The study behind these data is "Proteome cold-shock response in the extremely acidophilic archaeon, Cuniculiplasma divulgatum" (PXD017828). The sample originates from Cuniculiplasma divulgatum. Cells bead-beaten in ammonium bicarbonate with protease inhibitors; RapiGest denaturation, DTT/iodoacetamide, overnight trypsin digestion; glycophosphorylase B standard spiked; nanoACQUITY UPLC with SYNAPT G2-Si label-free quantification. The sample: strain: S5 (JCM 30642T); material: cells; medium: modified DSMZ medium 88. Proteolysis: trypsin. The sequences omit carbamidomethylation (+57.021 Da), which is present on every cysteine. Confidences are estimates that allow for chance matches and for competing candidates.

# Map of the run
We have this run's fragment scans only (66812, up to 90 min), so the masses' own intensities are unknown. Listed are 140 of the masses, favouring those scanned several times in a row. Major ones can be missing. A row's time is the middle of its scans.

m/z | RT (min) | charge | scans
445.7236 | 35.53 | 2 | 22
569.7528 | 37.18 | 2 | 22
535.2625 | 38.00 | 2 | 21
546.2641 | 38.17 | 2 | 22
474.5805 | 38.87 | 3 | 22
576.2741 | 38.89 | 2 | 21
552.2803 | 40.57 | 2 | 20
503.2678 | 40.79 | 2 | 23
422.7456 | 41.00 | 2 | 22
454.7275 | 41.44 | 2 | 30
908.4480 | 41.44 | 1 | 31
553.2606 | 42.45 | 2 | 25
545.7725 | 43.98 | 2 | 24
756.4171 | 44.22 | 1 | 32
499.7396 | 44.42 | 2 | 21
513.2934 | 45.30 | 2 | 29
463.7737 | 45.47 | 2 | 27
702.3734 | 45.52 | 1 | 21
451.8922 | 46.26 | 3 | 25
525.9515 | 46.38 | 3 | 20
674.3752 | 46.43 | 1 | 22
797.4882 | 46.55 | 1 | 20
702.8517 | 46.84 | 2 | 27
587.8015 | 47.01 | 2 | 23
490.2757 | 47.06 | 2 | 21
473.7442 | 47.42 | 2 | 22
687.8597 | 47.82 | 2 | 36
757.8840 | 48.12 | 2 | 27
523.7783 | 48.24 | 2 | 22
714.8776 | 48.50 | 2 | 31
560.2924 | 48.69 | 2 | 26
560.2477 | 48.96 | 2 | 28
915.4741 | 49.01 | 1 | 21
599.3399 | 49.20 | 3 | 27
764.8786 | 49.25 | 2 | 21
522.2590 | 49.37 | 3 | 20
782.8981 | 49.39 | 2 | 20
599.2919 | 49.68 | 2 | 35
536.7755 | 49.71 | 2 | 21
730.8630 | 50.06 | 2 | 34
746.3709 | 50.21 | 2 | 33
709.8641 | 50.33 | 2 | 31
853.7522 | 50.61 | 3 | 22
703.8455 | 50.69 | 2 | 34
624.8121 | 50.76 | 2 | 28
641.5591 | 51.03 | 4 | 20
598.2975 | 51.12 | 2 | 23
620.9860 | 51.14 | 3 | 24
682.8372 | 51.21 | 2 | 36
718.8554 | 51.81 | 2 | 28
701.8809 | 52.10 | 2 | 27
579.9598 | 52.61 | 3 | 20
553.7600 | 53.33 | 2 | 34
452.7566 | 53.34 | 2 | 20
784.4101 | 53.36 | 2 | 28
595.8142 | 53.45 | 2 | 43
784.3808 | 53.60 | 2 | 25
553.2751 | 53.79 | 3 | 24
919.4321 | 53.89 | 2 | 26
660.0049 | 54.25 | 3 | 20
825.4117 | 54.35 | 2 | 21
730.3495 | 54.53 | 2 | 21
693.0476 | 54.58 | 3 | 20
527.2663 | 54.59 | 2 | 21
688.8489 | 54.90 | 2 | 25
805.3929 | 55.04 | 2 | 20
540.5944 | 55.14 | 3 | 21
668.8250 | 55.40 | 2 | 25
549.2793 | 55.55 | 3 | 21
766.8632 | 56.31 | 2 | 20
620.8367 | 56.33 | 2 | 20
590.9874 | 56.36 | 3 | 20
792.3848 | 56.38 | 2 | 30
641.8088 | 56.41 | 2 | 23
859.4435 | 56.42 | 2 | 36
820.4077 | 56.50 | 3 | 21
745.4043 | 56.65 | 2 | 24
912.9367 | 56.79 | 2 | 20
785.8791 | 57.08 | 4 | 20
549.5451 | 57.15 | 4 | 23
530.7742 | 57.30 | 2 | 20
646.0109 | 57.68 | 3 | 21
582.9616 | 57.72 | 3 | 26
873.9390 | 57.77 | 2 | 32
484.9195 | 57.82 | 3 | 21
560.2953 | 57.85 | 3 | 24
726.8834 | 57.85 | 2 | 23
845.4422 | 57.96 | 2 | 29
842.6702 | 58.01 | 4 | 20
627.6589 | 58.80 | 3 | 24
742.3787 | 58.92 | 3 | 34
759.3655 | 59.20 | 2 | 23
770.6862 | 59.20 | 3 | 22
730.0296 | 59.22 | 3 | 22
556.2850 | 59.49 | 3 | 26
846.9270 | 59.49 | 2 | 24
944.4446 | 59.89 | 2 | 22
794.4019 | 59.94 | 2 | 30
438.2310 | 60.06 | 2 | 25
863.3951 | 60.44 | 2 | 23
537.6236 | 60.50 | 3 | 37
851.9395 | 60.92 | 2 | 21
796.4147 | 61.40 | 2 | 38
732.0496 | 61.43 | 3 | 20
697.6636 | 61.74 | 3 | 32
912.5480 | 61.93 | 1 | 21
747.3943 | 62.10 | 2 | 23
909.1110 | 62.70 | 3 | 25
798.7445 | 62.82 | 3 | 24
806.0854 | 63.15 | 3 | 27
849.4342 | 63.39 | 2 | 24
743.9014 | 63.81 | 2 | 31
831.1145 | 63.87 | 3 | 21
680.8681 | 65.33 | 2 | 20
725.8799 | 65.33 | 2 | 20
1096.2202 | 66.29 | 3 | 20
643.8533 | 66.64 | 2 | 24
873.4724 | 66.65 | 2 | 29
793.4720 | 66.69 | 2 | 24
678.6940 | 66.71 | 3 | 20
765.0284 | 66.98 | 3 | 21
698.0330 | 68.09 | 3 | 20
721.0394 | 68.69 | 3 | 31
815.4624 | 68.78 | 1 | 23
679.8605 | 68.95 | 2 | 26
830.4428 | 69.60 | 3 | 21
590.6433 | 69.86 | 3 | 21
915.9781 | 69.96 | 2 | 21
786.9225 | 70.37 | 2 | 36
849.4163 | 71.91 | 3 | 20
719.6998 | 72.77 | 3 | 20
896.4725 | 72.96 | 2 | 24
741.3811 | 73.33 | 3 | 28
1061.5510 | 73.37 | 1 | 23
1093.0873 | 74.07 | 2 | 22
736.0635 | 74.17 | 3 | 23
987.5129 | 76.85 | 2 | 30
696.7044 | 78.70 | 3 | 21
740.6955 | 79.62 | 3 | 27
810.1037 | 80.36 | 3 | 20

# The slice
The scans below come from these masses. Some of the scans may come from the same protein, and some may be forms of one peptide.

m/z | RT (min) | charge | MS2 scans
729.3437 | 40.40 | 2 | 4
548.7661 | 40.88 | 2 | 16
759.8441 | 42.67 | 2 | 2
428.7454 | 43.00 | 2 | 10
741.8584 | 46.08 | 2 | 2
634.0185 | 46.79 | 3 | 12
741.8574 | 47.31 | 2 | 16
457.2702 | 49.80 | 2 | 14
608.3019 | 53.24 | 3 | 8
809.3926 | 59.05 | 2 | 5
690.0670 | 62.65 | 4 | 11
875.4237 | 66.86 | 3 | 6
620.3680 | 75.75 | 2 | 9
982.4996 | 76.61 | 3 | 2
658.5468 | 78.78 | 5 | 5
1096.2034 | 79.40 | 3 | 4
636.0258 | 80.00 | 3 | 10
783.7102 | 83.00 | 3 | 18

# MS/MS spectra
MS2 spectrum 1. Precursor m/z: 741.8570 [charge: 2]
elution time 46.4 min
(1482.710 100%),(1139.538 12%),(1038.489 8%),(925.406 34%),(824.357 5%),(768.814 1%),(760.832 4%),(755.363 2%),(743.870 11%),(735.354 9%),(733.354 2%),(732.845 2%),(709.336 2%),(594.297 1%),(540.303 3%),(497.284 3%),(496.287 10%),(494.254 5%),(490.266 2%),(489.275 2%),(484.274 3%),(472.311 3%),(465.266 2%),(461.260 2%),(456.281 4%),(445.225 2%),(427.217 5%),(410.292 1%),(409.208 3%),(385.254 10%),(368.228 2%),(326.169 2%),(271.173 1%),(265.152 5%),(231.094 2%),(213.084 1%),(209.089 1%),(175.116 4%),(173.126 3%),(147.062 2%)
Candidate peptides:
1) ETITITDDYQQR [high, 99%]
From: DNA-directed RNA polymerase subunit Rpo3 (rpo3, A0A1N5VU14)
Marked peaks: y1 at 175.116; b2-H2O at 213.084; b2 at 231.094; b3-H2O at 326.169; b4-H2O at 427.217; b4 at 445.225; b5-H2O at 540.303; y4 at 594.297; y5 at 709.336; prec-H2O²⁺ at 732.845; prec-NH3²⁺ at 733.354; y6 at 824.357; y7 at 925.406; y8 at 1038.489; y9 at 1139.538; prec at 1482.710

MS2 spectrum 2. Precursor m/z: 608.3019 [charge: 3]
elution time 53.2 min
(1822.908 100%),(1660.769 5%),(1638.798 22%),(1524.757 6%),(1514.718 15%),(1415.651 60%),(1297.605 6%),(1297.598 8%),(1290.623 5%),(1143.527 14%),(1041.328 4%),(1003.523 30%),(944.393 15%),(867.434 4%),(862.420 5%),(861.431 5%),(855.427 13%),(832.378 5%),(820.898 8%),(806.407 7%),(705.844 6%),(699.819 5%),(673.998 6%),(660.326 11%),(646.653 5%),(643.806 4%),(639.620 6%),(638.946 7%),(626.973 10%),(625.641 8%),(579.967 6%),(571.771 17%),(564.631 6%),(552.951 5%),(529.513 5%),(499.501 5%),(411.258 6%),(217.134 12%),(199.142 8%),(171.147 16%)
Candidate peptides:
1) IADLLSGEYDDENLKK [fairly high, 90%]
From: Uncharacterized protein (CPM_0236, A0A1N5SL87)
Marked peaks: y12²⁺ at 705.844; y15²⁺ at 855.427; y7 at 861.431; y11 at 1297.598; y14 at 1638.798; prec at 1822.908

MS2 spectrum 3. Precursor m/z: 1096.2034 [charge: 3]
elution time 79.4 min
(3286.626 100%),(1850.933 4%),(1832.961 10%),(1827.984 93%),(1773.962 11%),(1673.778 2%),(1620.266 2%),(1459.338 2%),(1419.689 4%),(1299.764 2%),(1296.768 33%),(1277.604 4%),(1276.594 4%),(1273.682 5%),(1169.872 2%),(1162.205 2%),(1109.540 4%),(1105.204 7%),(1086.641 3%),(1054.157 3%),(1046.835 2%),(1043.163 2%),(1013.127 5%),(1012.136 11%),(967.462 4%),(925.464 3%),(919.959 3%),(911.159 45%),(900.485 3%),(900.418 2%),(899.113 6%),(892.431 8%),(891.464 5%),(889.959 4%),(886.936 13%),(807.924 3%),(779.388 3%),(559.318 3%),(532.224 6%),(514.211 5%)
Candidate peptides:
1) TQQILAEETGITDTIDPLAGSYYMEALTNK [low, 60%]
From: Isobutyryl-CoA mutase subunit A (CPM_0920, A0A1R4A741), if the peptide is right
Marked peaks: y14²⁺ at 779.388; y11 at 1276.594; y11 isotope at 1277.604

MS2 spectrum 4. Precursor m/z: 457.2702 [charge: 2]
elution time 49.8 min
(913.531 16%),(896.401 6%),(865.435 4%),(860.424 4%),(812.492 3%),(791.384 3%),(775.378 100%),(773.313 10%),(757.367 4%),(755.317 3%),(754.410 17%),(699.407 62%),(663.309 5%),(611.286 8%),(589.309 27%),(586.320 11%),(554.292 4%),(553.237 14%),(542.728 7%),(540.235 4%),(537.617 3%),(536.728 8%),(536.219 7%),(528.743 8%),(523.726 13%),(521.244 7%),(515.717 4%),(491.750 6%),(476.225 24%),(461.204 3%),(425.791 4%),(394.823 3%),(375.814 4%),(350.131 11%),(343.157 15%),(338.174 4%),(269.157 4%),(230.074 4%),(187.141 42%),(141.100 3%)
Candidate peptides:
1) TLINDIPK [fairly high, 90%]
From: DNA-directed RNA polymerase subunit Rpo3 (rpo3, A0A1N5VU14)
Marked peaks: a2 at 187.141; y5 at 586.320; y6 at 699.407; y7 at 812.492; prec at 913.531

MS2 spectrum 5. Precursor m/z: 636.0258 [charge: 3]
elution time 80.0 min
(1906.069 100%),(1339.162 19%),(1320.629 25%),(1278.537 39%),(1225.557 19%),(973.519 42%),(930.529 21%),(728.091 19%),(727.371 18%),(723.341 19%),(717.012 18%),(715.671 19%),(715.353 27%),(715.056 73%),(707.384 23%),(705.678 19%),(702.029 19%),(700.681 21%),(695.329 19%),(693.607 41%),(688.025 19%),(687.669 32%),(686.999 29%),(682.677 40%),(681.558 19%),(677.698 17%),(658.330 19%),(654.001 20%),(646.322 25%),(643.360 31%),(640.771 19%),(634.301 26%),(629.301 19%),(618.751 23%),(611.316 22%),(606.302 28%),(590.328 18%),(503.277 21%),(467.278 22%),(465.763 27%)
Candidate peptides:
1) LHNTIQILDELINLEK [low, 60%]
From: Uncharacterized protein (CPM_0236, A0A1N5SL87), if the peptide is right
Marked peaks: b8²⁺ at 467.278; y4 at 503.277; b6 at 707.384; y8 at 973.519; prec at 1906.069

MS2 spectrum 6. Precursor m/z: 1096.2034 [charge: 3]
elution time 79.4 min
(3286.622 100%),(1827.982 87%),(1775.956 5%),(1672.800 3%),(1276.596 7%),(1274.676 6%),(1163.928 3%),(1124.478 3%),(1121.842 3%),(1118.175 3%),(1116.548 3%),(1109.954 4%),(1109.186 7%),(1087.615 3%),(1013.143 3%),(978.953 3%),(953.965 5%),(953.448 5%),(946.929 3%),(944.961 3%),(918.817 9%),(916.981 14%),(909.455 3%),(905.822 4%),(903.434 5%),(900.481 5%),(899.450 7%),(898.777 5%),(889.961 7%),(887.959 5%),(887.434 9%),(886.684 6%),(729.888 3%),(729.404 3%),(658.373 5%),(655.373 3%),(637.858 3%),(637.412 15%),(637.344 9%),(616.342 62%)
Candidate peptides:
1) TQQILAEETGITDTIDPLAGSYYMEALTNK [low, 60%]
From: Isobutyryl-CoA mutase subunit A (CPM_0920, A0A1R4A741), if the peptide is right
Marked peaks: b6 at 655.373; y11 at 1276.596; y15 at 1672.800; prec at 3286.622

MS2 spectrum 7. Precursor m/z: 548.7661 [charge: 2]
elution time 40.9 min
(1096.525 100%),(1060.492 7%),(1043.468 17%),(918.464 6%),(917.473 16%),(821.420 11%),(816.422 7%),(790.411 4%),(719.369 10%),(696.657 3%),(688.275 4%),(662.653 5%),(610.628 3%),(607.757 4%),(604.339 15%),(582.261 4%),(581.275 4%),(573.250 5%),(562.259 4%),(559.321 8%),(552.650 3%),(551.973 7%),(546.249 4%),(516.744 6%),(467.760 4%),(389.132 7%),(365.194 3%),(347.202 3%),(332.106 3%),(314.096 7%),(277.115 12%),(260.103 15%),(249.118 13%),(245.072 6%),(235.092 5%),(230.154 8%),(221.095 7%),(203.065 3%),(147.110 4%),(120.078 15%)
Candidate peptides:
1) FETDGSLTAR [fairly high, 90%]
From: DNA-directed RNA polymerase subunit Rpo3 (rpo3, A0A1N5VU14)
Marked peaks: imm F at 120.078; b2 at 277.115; y3 at 347.202; y6 at 604.339; y7 at 719.369; prec at 1096.525

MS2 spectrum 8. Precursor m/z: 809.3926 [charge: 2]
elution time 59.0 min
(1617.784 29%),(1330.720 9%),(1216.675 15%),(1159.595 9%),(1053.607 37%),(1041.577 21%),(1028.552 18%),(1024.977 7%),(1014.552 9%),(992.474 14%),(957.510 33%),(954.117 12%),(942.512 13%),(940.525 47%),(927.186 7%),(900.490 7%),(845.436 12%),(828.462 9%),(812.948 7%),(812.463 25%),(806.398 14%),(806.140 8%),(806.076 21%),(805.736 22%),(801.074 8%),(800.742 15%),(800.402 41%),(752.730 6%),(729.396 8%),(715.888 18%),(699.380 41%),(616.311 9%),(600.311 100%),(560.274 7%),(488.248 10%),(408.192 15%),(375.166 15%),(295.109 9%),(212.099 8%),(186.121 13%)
Candidate peptides:
1) AVVVDSLIEDADEDK [low, 60%]
2) MGEEEKLVSEFYR at M+1 [very low, 5%]
Another sequence also explains some of the peaks.
From: Predicted inorganic polyphosphate/ATP-NAD kinase (CPM_0378, A0A1N5SZ05), if the peptide is right
Marked peaks (first sequence): prec-H2O²⁺ at 800.402; prec at 1617.784

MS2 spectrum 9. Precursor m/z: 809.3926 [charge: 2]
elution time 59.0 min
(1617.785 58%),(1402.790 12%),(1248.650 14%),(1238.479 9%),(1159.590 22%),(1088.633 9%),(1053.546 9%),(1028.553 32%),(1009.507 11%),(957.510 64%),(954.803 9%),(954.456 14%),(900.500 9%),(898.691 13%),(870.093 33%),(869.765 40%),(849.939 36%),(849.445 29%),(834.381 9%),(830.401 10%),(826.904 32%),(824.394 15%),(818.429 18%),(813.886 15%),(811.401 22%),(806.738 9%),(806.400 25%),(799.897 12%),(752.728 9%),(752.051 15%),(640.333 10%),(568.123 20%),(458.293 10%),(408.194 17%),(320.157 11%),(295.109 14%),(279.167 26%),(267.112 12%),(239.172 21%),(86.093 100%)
Candidate peptides:
1) AVVVDSLIEDADEDK [low, 60%]
From: Predicted inorganic polyphosphate/ATP-NAD kinase (CPM_0378, A0A1N5SZ05), if the peptide is right
Marked peaks: prec at 1617.785

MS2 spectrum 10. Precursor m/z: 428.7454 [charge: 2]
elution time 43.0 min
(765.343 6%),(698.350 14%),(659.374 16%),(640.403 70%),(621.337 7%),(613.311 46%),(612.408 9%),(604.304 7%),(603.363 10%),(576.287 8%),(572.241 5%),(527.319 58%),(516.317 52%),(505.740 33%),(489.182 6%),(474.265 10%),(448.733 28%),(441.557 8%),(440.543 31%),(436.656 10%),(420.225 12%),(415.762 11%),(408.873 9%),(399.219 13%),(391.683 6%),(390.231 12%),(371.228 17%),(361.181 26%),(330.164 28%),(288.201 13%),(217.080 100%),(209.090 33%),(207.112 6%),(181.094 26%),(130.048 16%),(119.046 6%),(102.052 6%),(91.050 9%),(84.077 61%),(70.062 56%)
Candidate peptides: unassigned

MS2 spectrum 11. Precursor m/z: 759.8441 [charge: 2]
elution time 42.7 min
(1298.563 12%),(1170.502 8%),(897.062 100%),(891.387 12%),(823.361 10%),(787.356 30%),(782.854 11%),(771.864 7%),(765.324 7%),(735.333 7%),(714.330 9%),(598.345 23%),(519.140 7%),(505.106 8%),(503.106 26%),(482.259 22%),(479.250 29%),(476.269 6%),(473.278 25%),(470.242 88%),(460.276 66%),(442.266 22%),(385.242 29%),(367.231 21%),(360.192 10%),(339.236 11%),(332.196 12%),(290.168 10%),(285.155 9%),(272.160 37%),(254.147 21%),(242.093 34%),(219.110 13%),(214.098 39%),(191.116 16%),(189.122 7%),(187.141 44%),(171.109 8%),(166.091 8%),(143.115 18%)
Candidate peptides:
1) WLQAEGETEDGQR [low, 60%]
From: Adenine specific DNA methylase Mod (CSP5_0085, A0A1N5S5J2), if the peptide is right
Marked peaks: y3 at 360.192; y8 at 891.387

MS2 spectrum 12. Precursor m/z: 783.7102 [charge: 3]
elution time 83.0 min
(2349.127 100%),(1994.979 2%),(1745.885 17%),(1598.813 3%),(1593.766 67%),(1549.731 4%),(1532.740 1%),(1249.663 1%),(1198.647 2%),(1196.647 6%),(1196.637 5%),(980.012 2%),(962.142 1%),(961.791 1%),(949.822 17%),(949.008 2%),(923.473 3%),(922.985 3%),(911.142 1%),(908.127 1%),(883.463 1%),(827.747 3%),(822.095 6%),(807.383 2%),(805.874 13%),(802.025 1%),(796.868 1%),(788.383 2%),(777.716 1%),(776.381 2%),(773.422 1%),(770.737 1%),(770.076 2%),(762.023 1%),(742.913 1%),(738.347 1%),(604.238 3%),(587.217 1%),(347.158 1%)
Candidate peptides:
1) DSMGNVFDSSLPLFDEIVAHR [fairly high, 90%]
From: DNA-directed RNA polymerase subunit Rpo3 (rpo3, A0A1N5VU14)
Marked peaks: b6-NH3 at 587.217; b6 at 604.238; prec-H2O³⁺ at 777.716; y16²⁺ at 922.985; y17²⁺ at 980.012; y10 at 1196.647; y14 at 1598.813; y15 at 1745.885; prec at 2349.127

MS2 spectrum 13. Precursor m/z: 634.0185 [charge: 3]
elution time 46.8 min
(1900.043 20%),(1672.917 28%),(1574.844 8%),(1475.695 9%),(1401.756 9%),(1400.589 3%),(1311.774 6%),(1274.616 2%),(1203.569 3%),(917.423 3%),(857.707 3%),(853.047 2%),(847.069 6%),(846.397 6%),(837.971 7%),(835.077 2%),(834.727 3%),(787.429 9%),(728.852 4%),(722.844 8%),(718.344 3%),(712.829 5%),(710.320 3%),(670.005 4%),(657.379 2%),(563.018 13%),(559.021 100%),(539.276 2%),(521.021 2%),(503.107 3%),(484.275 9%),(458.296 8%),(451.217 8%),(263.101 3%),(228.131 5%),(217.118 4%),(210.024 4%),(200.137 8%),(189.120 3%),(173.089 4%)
Candidate peptides:
1) NIVTAPTSASGSVTIEKPK [low, 60%]
From: dolichyl-phosphooligosaccharide-protein glycotransferase (CPM_1322, A0A1R4A843), if the peptide is right
Marked peaks: a2 at 200.137; b2 at 228.131; y4-NH3 at 484.275; y16²⁺ at 787.429; y14 at 1401.756; y17 at 1672.917; prec at 1900.043

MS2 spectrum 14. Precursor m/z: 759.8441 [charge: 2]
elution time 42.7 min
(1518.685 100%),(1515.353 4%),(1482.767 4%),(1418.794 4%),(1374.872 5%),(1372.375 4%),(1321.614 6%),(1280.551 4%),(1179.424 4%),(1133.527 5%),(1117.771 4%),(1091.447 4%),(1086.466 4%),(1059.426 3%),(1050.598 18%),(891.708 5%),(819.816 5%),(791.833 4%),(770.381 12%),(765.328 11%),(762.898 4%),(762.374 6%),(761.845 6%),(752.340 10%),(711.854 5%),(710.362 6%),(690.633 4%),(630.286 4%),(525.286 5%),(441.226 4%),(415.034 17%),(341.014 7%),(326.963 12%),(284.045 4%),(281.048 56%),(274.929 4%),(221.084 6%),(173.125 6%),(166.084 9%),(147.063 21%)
Candidate peptides:
1) WLQAEGETEDGQR [low, 60%]
From: Adenine specific DNA methylase Mod (CSP5_0085, A0A1N5S5J2), if the peptide is right
Marked peaks: y10 at 1091.447; prec at 1518.685

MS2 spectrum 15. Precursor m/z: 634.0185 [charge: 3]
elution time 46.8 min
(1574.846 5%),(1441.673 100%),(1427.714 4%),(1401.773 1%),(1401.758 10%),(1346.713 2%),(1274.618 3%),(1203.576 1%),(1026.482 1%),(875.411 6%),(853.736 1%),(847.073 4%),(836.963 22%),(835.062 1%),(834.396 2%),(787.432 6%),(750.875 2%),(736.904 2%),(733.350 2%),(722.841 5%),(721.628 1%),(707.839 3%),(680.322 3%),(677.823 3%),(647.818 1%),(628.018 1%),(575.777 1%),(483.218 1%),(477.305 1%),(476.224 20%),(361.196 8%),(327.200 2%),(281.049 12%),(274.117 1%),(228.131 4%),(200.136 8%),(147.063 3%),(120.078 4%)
Candidate peptides:
1) NIVTAPTSASGSVTIEKPK [low, 60%]
From: dolichyl-phosphooligosaccharide-protein glycotransferase (CPM_1322, A0A1R4A843), if the peptide is right
Marked peaks: a2 at 200.136; b2 at 228.131; b3 at 327.200; prec-H2O³⁺ at 628.018; y15²⁺ at 736.904; y16²⁺ at 787.432; y17²⁺ at 836.963; y14 at 1401.758

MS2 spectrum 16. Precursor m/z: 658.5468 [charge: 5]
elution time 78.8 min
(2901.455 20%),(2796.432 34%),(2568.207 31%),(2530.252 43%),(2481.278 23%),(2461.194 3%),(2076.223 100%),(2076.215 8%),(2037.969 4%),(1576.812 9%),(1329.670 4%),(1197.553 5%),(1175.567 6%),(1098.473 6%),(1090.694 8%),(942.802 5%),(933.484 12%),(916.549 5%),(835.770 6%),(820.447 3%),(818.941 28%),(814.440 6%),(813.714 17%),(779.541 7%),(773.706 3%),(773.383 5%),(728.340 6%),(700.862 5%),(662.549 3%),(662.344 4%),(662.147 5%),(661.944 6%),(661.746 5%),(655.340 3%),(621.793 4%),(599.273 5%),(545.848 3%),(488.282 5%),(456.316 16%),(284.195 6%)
Candidate peptides:
1) TGPGEVYSGDLVPFTGNVELKPVDPLIPIVK plus a calcium ion in place of two protons (+37.947 Da), site not determined [low, 40%]
From: DNA-directed RNA polymerase subunit Rpo3 (rpo3, A0A1N5VU14), if the peptide is right
Marked peaks: y4 at 456.316; y10²⁺ at 545.848; y7 at 779.541; y17²⁺ at 916.549; y10 at 1090.694; y19 at 2076.215

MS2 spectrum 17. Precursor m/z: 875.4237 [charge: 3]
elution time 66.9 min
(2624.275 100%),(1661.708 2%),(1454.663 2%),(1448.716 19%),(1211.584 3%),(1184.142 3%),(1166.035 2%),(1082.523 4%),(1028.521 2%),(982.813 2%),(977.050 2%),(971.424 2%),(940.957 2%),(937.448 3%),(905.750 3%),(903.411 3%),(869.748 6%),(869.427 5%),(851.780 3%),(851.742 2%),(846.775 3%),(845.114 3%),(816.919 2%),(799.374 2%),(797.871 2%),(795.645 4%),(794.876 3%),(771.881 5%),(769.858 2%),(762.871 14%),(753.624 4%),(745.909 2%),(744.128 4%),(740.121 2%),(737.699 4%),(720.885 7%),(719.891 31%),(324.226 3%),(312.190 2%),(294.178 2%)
Candidate peptides:
1) VAYKPQYISTDFEGTCEDLLFK [low, 60%]
From: Ribosome recycling factor ABCE1 (CPM_0490, A0A1N5TB27), if the peptide is right
Marked peaks: y2 at 294.178; b13-H2O²⁺ at 762.871; b13²⁺ at 771.881; prec-H2O³⁺ at 869.427; prec-NH3³⁺ at 869.748; y9 at 1082.523; b20²⁺ at 1166.035; y10 at 1211.584; y14 at 1661.708

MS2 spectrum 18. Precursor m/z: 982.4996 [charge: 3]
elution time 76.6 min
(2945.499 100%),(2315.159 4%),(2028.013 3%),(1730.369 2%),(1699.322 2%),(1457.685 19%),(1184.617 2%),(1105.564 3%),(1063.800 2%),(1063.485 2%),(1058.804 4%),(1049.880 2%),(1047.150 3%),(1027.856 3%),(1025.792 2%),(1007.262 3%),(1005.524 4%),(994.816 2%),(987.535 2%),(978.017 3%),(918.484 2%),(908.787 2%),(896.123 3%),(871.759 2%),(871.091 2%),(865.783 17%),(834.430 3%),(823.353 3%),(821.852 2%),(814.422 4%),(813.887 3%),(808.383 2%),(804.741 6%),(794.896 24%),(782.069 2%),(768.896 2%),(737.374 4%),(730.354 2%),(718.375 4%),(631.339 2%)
Candidate peptides:
1) NELFRPLGIDPLMESEVSSLSGGELQK [low, 60%]
From: Ribosome recycling factor ABCE1 (CPM_0490, A0A1N5TB27), if the peptide is right
Marked peaks: y6 at 631.339; y7 at 718.375; y8-NH3 at 814.422; y9 at 918.484; y10 at 1005.524; b20-H2O²⁺ at 1105.564; b18 at 2028.013; b21 at 2315.159; prec at 2945.499

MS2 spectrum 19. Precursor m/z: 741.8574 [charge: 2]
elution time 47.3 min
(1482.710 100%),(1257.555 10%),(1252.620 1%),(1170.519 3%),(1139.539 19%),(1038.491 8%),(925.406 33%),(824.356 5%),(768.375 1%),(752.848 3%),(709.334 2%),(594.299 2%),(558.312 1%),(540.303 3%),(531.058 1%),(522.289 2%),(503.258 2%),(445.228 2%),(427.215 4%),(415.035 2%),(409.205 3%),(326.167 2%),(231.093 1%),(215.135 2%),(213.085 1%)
The same precursor as scan 1. Recurring here: that scan's b2, b4, y4, y5, y6, y7, y8 and y9.
Candidate peptides:
1) ETITITDDYQQR [high, 99%]
From: DNA-directed RNA polymerase subunit Rpo3 (rpo3, A0A1N5VU14)
Marked peaks: b2-H2O at 213.085; b2 at 231.093; b3-H2O at 326.167; b4-H2O at 427.215; b4 at 445.228; b5-H2O at 540.303; b5 at 558.312; y4 at 594.299; y5 at 709.334; y6 at 824.356; y7 at 925.406; y8 at 1038.491; y9 at 1139.539; y10 at 1252.620; prec at 1482.710

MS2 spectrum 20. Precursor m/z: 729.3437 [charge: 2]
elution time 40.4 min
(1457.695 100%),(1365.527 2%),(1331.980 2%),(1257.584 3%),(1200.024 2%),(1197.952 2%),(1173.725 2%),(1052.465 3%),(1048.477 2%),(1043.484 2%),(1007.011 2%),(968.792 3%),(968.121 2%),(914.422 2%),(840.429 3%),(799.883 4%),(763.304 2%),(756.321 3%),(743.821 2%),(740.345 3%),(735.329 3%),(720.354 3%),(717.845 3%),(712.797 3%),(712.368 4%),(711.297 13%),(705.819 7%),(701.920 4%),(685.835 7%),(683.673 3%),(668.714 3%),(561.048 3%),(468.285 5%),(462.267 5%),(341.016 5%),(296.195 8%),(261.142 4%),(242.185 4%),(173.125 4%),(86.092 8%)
Candidate peptides:
1) LSTNSDQSYSISR [fairly high, 90%]
From: Predicted inorganic polyphosphate/ATP-NAD kinase (CPM_0378, A0A1N5SZ05)
Marked peaks: a2 at 173.125; y4 at 462.267; y6 at 712.368; prec-H2O²⁺ at 720.354; y7 at 840.429; y11 at 1257.584; prec at 1457.695

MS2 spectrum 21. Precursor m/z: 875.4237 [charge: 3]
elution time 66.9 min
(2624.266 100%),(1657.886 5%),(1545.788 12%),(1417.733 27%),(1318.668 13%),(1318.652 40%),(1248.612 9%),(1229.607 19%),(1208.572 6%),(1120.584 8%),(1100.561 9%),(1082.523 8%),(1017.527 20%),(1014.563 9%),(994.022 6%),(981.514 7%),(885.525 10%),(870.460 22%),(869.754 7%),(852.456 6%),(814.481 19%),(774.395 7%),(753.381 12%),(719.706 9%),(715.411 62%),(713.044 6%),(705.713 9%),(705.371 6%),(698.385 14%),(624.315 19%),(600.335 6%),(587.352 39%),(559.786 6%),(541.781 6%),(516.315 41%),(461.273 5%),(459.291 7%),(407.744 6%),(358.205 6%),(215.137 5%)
Candidate peptides:
1) VAYKPQYISTDFEGTCEDLLFK [low, 60%]
From: Ribosome recycling factor ABCE1 (CPM_0490, A0A1N5TB27), if the peptide is right
Marked peaks: prec-NH3³⁺ at 869.754; y9 at 1082.523; b11-H2O at 1248.612; prec at 2624.266

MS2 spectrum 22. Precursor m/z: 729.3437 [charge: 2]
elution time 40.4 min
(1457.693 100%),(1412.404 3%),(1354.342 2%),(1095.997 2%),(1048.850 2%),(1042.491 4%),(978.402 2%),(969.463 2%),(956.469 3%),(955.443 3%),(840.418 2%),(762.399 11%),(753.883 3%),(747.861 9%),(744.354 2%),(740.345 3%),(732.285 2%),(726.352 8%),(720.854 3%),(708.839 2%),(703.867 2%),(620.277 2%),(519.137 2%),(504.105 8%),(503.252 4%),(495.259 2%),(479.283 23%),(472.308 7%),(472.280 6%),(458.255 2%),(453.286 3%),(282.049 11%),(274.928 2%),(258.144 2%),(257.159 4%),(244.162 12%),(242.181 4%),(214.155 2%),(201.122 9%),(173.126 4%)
Candidate peptides:
1) LSTNSDQSYSISR [fairly high, 90%]
From: Predicted inorganic polyphosphate/ATP-NAD kinase (CPM_0378, A0A1N5SZ05)
Marked peaks: a2 at 173.126; b2 at 201.122; b5 at 503.252; y11-H2O²⁺ at 620.277; y7 at 840.418; y8 at 955.443; b9-H2O at 978.402; y9 at 1042.491

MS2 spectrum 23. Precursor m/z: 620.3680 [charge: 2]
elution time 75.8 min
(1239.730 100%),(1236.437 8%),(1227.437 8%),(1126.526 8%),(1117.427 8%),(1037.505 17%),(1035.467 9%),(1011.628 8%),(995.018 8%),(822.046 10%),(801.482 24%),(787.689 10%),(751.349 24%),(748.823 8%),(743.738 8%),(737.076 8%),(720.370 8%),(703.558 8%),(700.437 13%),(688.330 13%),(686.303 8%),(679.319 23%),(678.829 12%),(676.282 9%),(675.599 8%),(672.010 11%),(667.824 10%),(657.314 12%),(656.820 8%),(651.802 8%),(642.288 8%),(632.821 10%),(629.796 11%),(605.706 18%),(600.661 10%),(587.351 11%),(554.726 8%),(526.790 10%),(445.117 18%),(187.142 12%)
Candidate peptides:
1) IDPLTIIEAVR [fairly high, 90%]
From: Adenine specific DNA methylase Mod (CSP5_0085, A0A1N5S5J2)
Marked peaks: y5 at 587.351; y6 at 700.437; y7 at 801.482; y9 at 1011.628; prec at 1239.730

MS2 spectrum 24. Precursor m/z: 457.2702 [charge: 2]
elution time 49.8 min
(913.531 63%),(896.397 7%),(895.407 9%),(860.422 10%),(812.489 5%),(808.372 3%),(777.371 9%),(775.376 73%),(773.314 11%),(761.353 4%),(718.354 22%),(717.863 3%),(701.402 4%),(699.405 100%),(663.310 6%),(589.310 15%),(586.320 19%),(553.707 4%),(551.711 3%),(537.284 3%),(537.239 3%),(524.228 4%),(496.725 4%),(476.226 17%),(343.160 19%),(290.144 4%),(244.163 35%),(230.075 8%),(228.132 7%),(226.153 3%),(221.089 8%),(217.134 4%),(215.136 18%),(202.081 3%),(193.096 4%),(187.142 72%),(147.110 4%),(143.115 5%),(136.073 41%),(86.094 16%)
Same precursor as scan 4 and at about the same time. Shared peaks include that scan's y5, y6 and y7.
Candidate peptides:
1) TLINDIPK [high, 99%]
From: DNA-directed RNA polymerase subunit Rpo3 (rpo3, A0A1N5VU14)
Marked peaks: imm L/I at 86.094; y1 at 147.110; a2 at 187.142; ND-CO internal at 202.081; b2 at 215.136; y2-H2O at 226.153; y4-NH3²⁺ at 228.132; ND internal at 230.075; y2 at 244.163; IND internal at 343.160; y5 at 586.320; y6 at 699.405; y7 at 812.489; prec at 913.531

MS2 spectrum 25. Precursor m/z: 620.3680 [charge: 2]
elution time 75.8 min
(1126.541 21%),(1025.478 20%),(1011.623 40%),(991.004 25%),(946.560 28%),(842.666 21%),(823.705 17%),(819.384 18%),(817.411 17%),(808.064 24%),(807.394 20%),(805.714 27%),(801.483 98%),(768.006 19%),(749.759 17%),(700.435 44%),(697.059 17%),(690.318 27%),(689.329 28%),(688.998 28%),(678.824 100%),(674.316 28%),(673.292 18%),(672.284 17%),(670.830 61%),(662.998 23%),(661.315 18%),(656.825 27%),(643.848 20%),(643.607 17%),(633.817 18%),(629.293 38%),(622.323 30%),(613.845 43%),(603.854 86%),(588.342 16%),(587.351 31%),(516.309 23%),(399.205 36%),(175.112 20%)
Same precursor as scan 23 and at about the same time. The peaks in common include scan 23's y5, y6, y7 and y9.
Candidate peptides:
1) IDPLTIIEAVR [fairly high, 90%]
From: Adenine specific DNA methylase Mod (CSP5_0085, A0A1N5S5J2)
Marked peaks: y5 at 587.351; y6 at 700.435; y7 at 801.483; y9 at 1011.623

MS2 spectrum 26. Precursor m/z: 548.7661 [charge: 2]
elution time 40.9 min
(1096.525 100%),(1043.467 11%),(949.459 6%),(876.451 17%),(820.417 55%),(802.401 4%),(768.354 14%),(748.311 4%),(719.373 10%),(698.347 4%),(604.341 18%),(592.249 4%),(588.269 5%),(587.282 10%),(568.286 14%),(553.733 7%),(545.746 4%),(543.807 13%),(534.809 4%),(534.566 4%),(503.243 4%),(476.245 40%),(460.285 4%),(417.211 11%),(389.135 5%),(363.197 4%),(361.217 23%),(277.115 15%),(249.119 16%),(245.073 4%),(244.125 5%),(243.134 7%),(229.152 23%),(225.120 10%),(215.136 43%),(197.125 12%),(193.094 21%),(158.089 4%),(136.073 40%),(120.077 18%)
Same precursor as scan 7 and at about the same time. Shared peaks include that scan's b2, y6 and y7.
Candidate peptides:
1) FETDGSLTAR [high, 99%]
From: DNA-directed RNA polymerase subunit Rpo3 (rpo3, A0A1N5VU14)
Marked peaks: a2 at 249.119; b2 at 277.115; y4 at 460.285; y6 at 604.341; y7 at 719.373; y8-H2O at 802.401; y8 at 820.417; y9 at 949.459; prec at 1096.525

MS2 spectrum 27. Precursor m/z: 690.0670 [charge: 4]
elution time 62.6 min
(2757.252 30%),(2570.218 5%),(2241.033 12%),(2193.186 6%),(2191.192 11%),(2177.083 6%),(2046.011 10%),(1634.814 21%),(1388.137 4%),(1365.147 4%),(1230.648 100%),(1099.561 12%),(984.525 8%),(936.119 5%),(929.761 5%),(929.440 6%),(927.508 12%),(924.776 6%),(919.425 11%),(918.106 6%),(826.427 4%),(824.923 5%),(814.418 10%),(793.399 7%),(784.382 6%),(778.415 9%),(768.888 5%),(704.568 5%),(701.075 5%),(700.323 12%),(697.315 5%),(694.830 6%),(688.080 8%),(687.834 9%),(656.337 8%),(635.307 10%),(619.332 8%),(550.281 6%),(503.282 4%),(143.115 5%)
Candidate peptides: unassigned

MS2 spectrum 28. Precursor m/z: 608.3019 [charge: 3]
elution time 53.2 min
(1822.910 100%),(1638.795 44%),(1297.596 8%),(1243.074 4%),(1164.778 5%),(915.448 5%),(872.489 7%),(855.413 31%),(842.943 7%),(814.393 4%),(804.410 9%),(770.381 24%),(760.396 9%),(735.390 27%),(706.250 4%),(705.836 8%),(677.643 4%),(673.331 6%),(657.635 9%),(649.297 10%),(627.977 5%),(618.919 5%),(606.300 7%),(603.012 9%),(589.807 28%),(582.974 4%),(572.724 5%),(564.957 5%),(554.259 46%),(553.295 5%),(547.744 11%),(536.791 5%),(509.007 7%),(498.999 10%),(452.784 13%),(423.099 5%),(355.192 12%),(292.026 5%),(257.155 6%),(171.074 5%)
The same precursor as scan 2 and at about the same time. Recurring here: scan 2's y11, y12²⁺, y14 and y15²⁺.
Candidate peptides:
1) IADLLSGEYDDENLKK [fairly high, 90%]
From: Uncharacterized protein (CPM_0236, A0A1N5SL87)
Marked peaks: y11²⁺ at 649.297; y12²⁺ at 705.836; y15²⁺ at 855.413; y11 at 1297.596; y14 at 1638.795; prec at 1822.910

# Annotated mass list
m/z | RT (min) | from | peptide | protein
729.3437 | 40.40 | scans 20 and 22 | LSTNSDQSYSISR | Predicted inorganic polyphosphate/ATP-NAD kinase (A0A1N5SZ05)
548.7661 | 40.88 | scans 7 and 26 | FETDGSLTAR | rpo3
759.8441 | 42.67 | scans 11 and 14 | WLQAEGETEDGQR (uncertain) | Adenine specific DNA methylase Mod (A0A1N5S5J2), if the peptide is right
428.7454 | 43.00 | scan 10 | unlabelled | -
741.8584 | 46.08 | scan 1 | ETITITDDYQQR | rpo3
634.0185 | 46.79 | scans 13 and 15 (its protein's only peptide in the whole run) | NIVTAPTSASGSVTIEKPK (uncertain) | dolichyl-phosphooligosaccharide-protein glycotransferase (A0A1R4A843), if the peptide is right (rests on one peptide)
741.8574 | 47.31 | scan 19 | ETITITDDYQQR | rpo3
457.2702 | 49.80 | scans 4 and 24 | TLINDIPK | rpo3
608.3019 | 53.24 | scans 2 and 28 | IADLLSGEYDDENLKK | Uncharacterized protein (A0A1N5SL87)
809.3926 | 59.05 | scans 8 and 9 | AVVVDSLIEDADEDK (uncertain) | Predicted inorganic polyphosphate/ATP-NAD kinase (A0A1N5SZ05), if the peptide is right
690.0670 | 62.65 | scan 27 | unlabelled | -
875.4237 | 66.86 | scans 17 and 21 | VAYKPQYISTDFEGTCEDLLFK (uncertain) | Ribosome recycling factor ABCE1 (A0A1N5TB27), if the peptide is right
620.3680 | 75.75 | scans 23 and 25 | IDPLTIIEAVR | Adenine specific DNA methylase Mod (A0A1N5S5J2)
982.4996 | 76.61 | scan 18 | NELFRPLGIDPLMESEVSSLSGGELQK (uncertain) | Ribosome recycling factor ABCE1 (A0A1N5TB27), if the peptide is right
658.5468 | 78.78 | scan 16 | TGPGEVYSGDLVPFTGNVELKPVDPLIPIVK plus a calcium ion in place of two protons (+37.947 Da), site not determined (only a guess) | rpo3, if the peptide is right
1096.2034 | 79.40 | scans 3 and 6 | TQQILAEETGITDTIDPLAGSYYMEALTNK (uncertain) | Isobutyryl-CoA mutase subunit A (A0A1R4A741), if the peptide is right
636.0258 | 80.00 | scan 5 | LHNTIQILDELINLEK (uncertain) | Uncharacterized protein (A0A1N5SL87), if the peptide is right
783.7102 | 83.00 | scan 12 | DSMGNVFDSSLPLFDEIVAHR | rpo3

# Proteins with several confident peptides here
- Scans 1, 4, 7, 12, 19, 24 and 26: 4 peptides of DNA-directed RNA polymerase subunit Rpo3 (rpo3, A0A1N5VU14). These scans cover residues 37-44, 59-79, 211-222 and 256-265 of its 290 residues. Scan 16 may belong here too.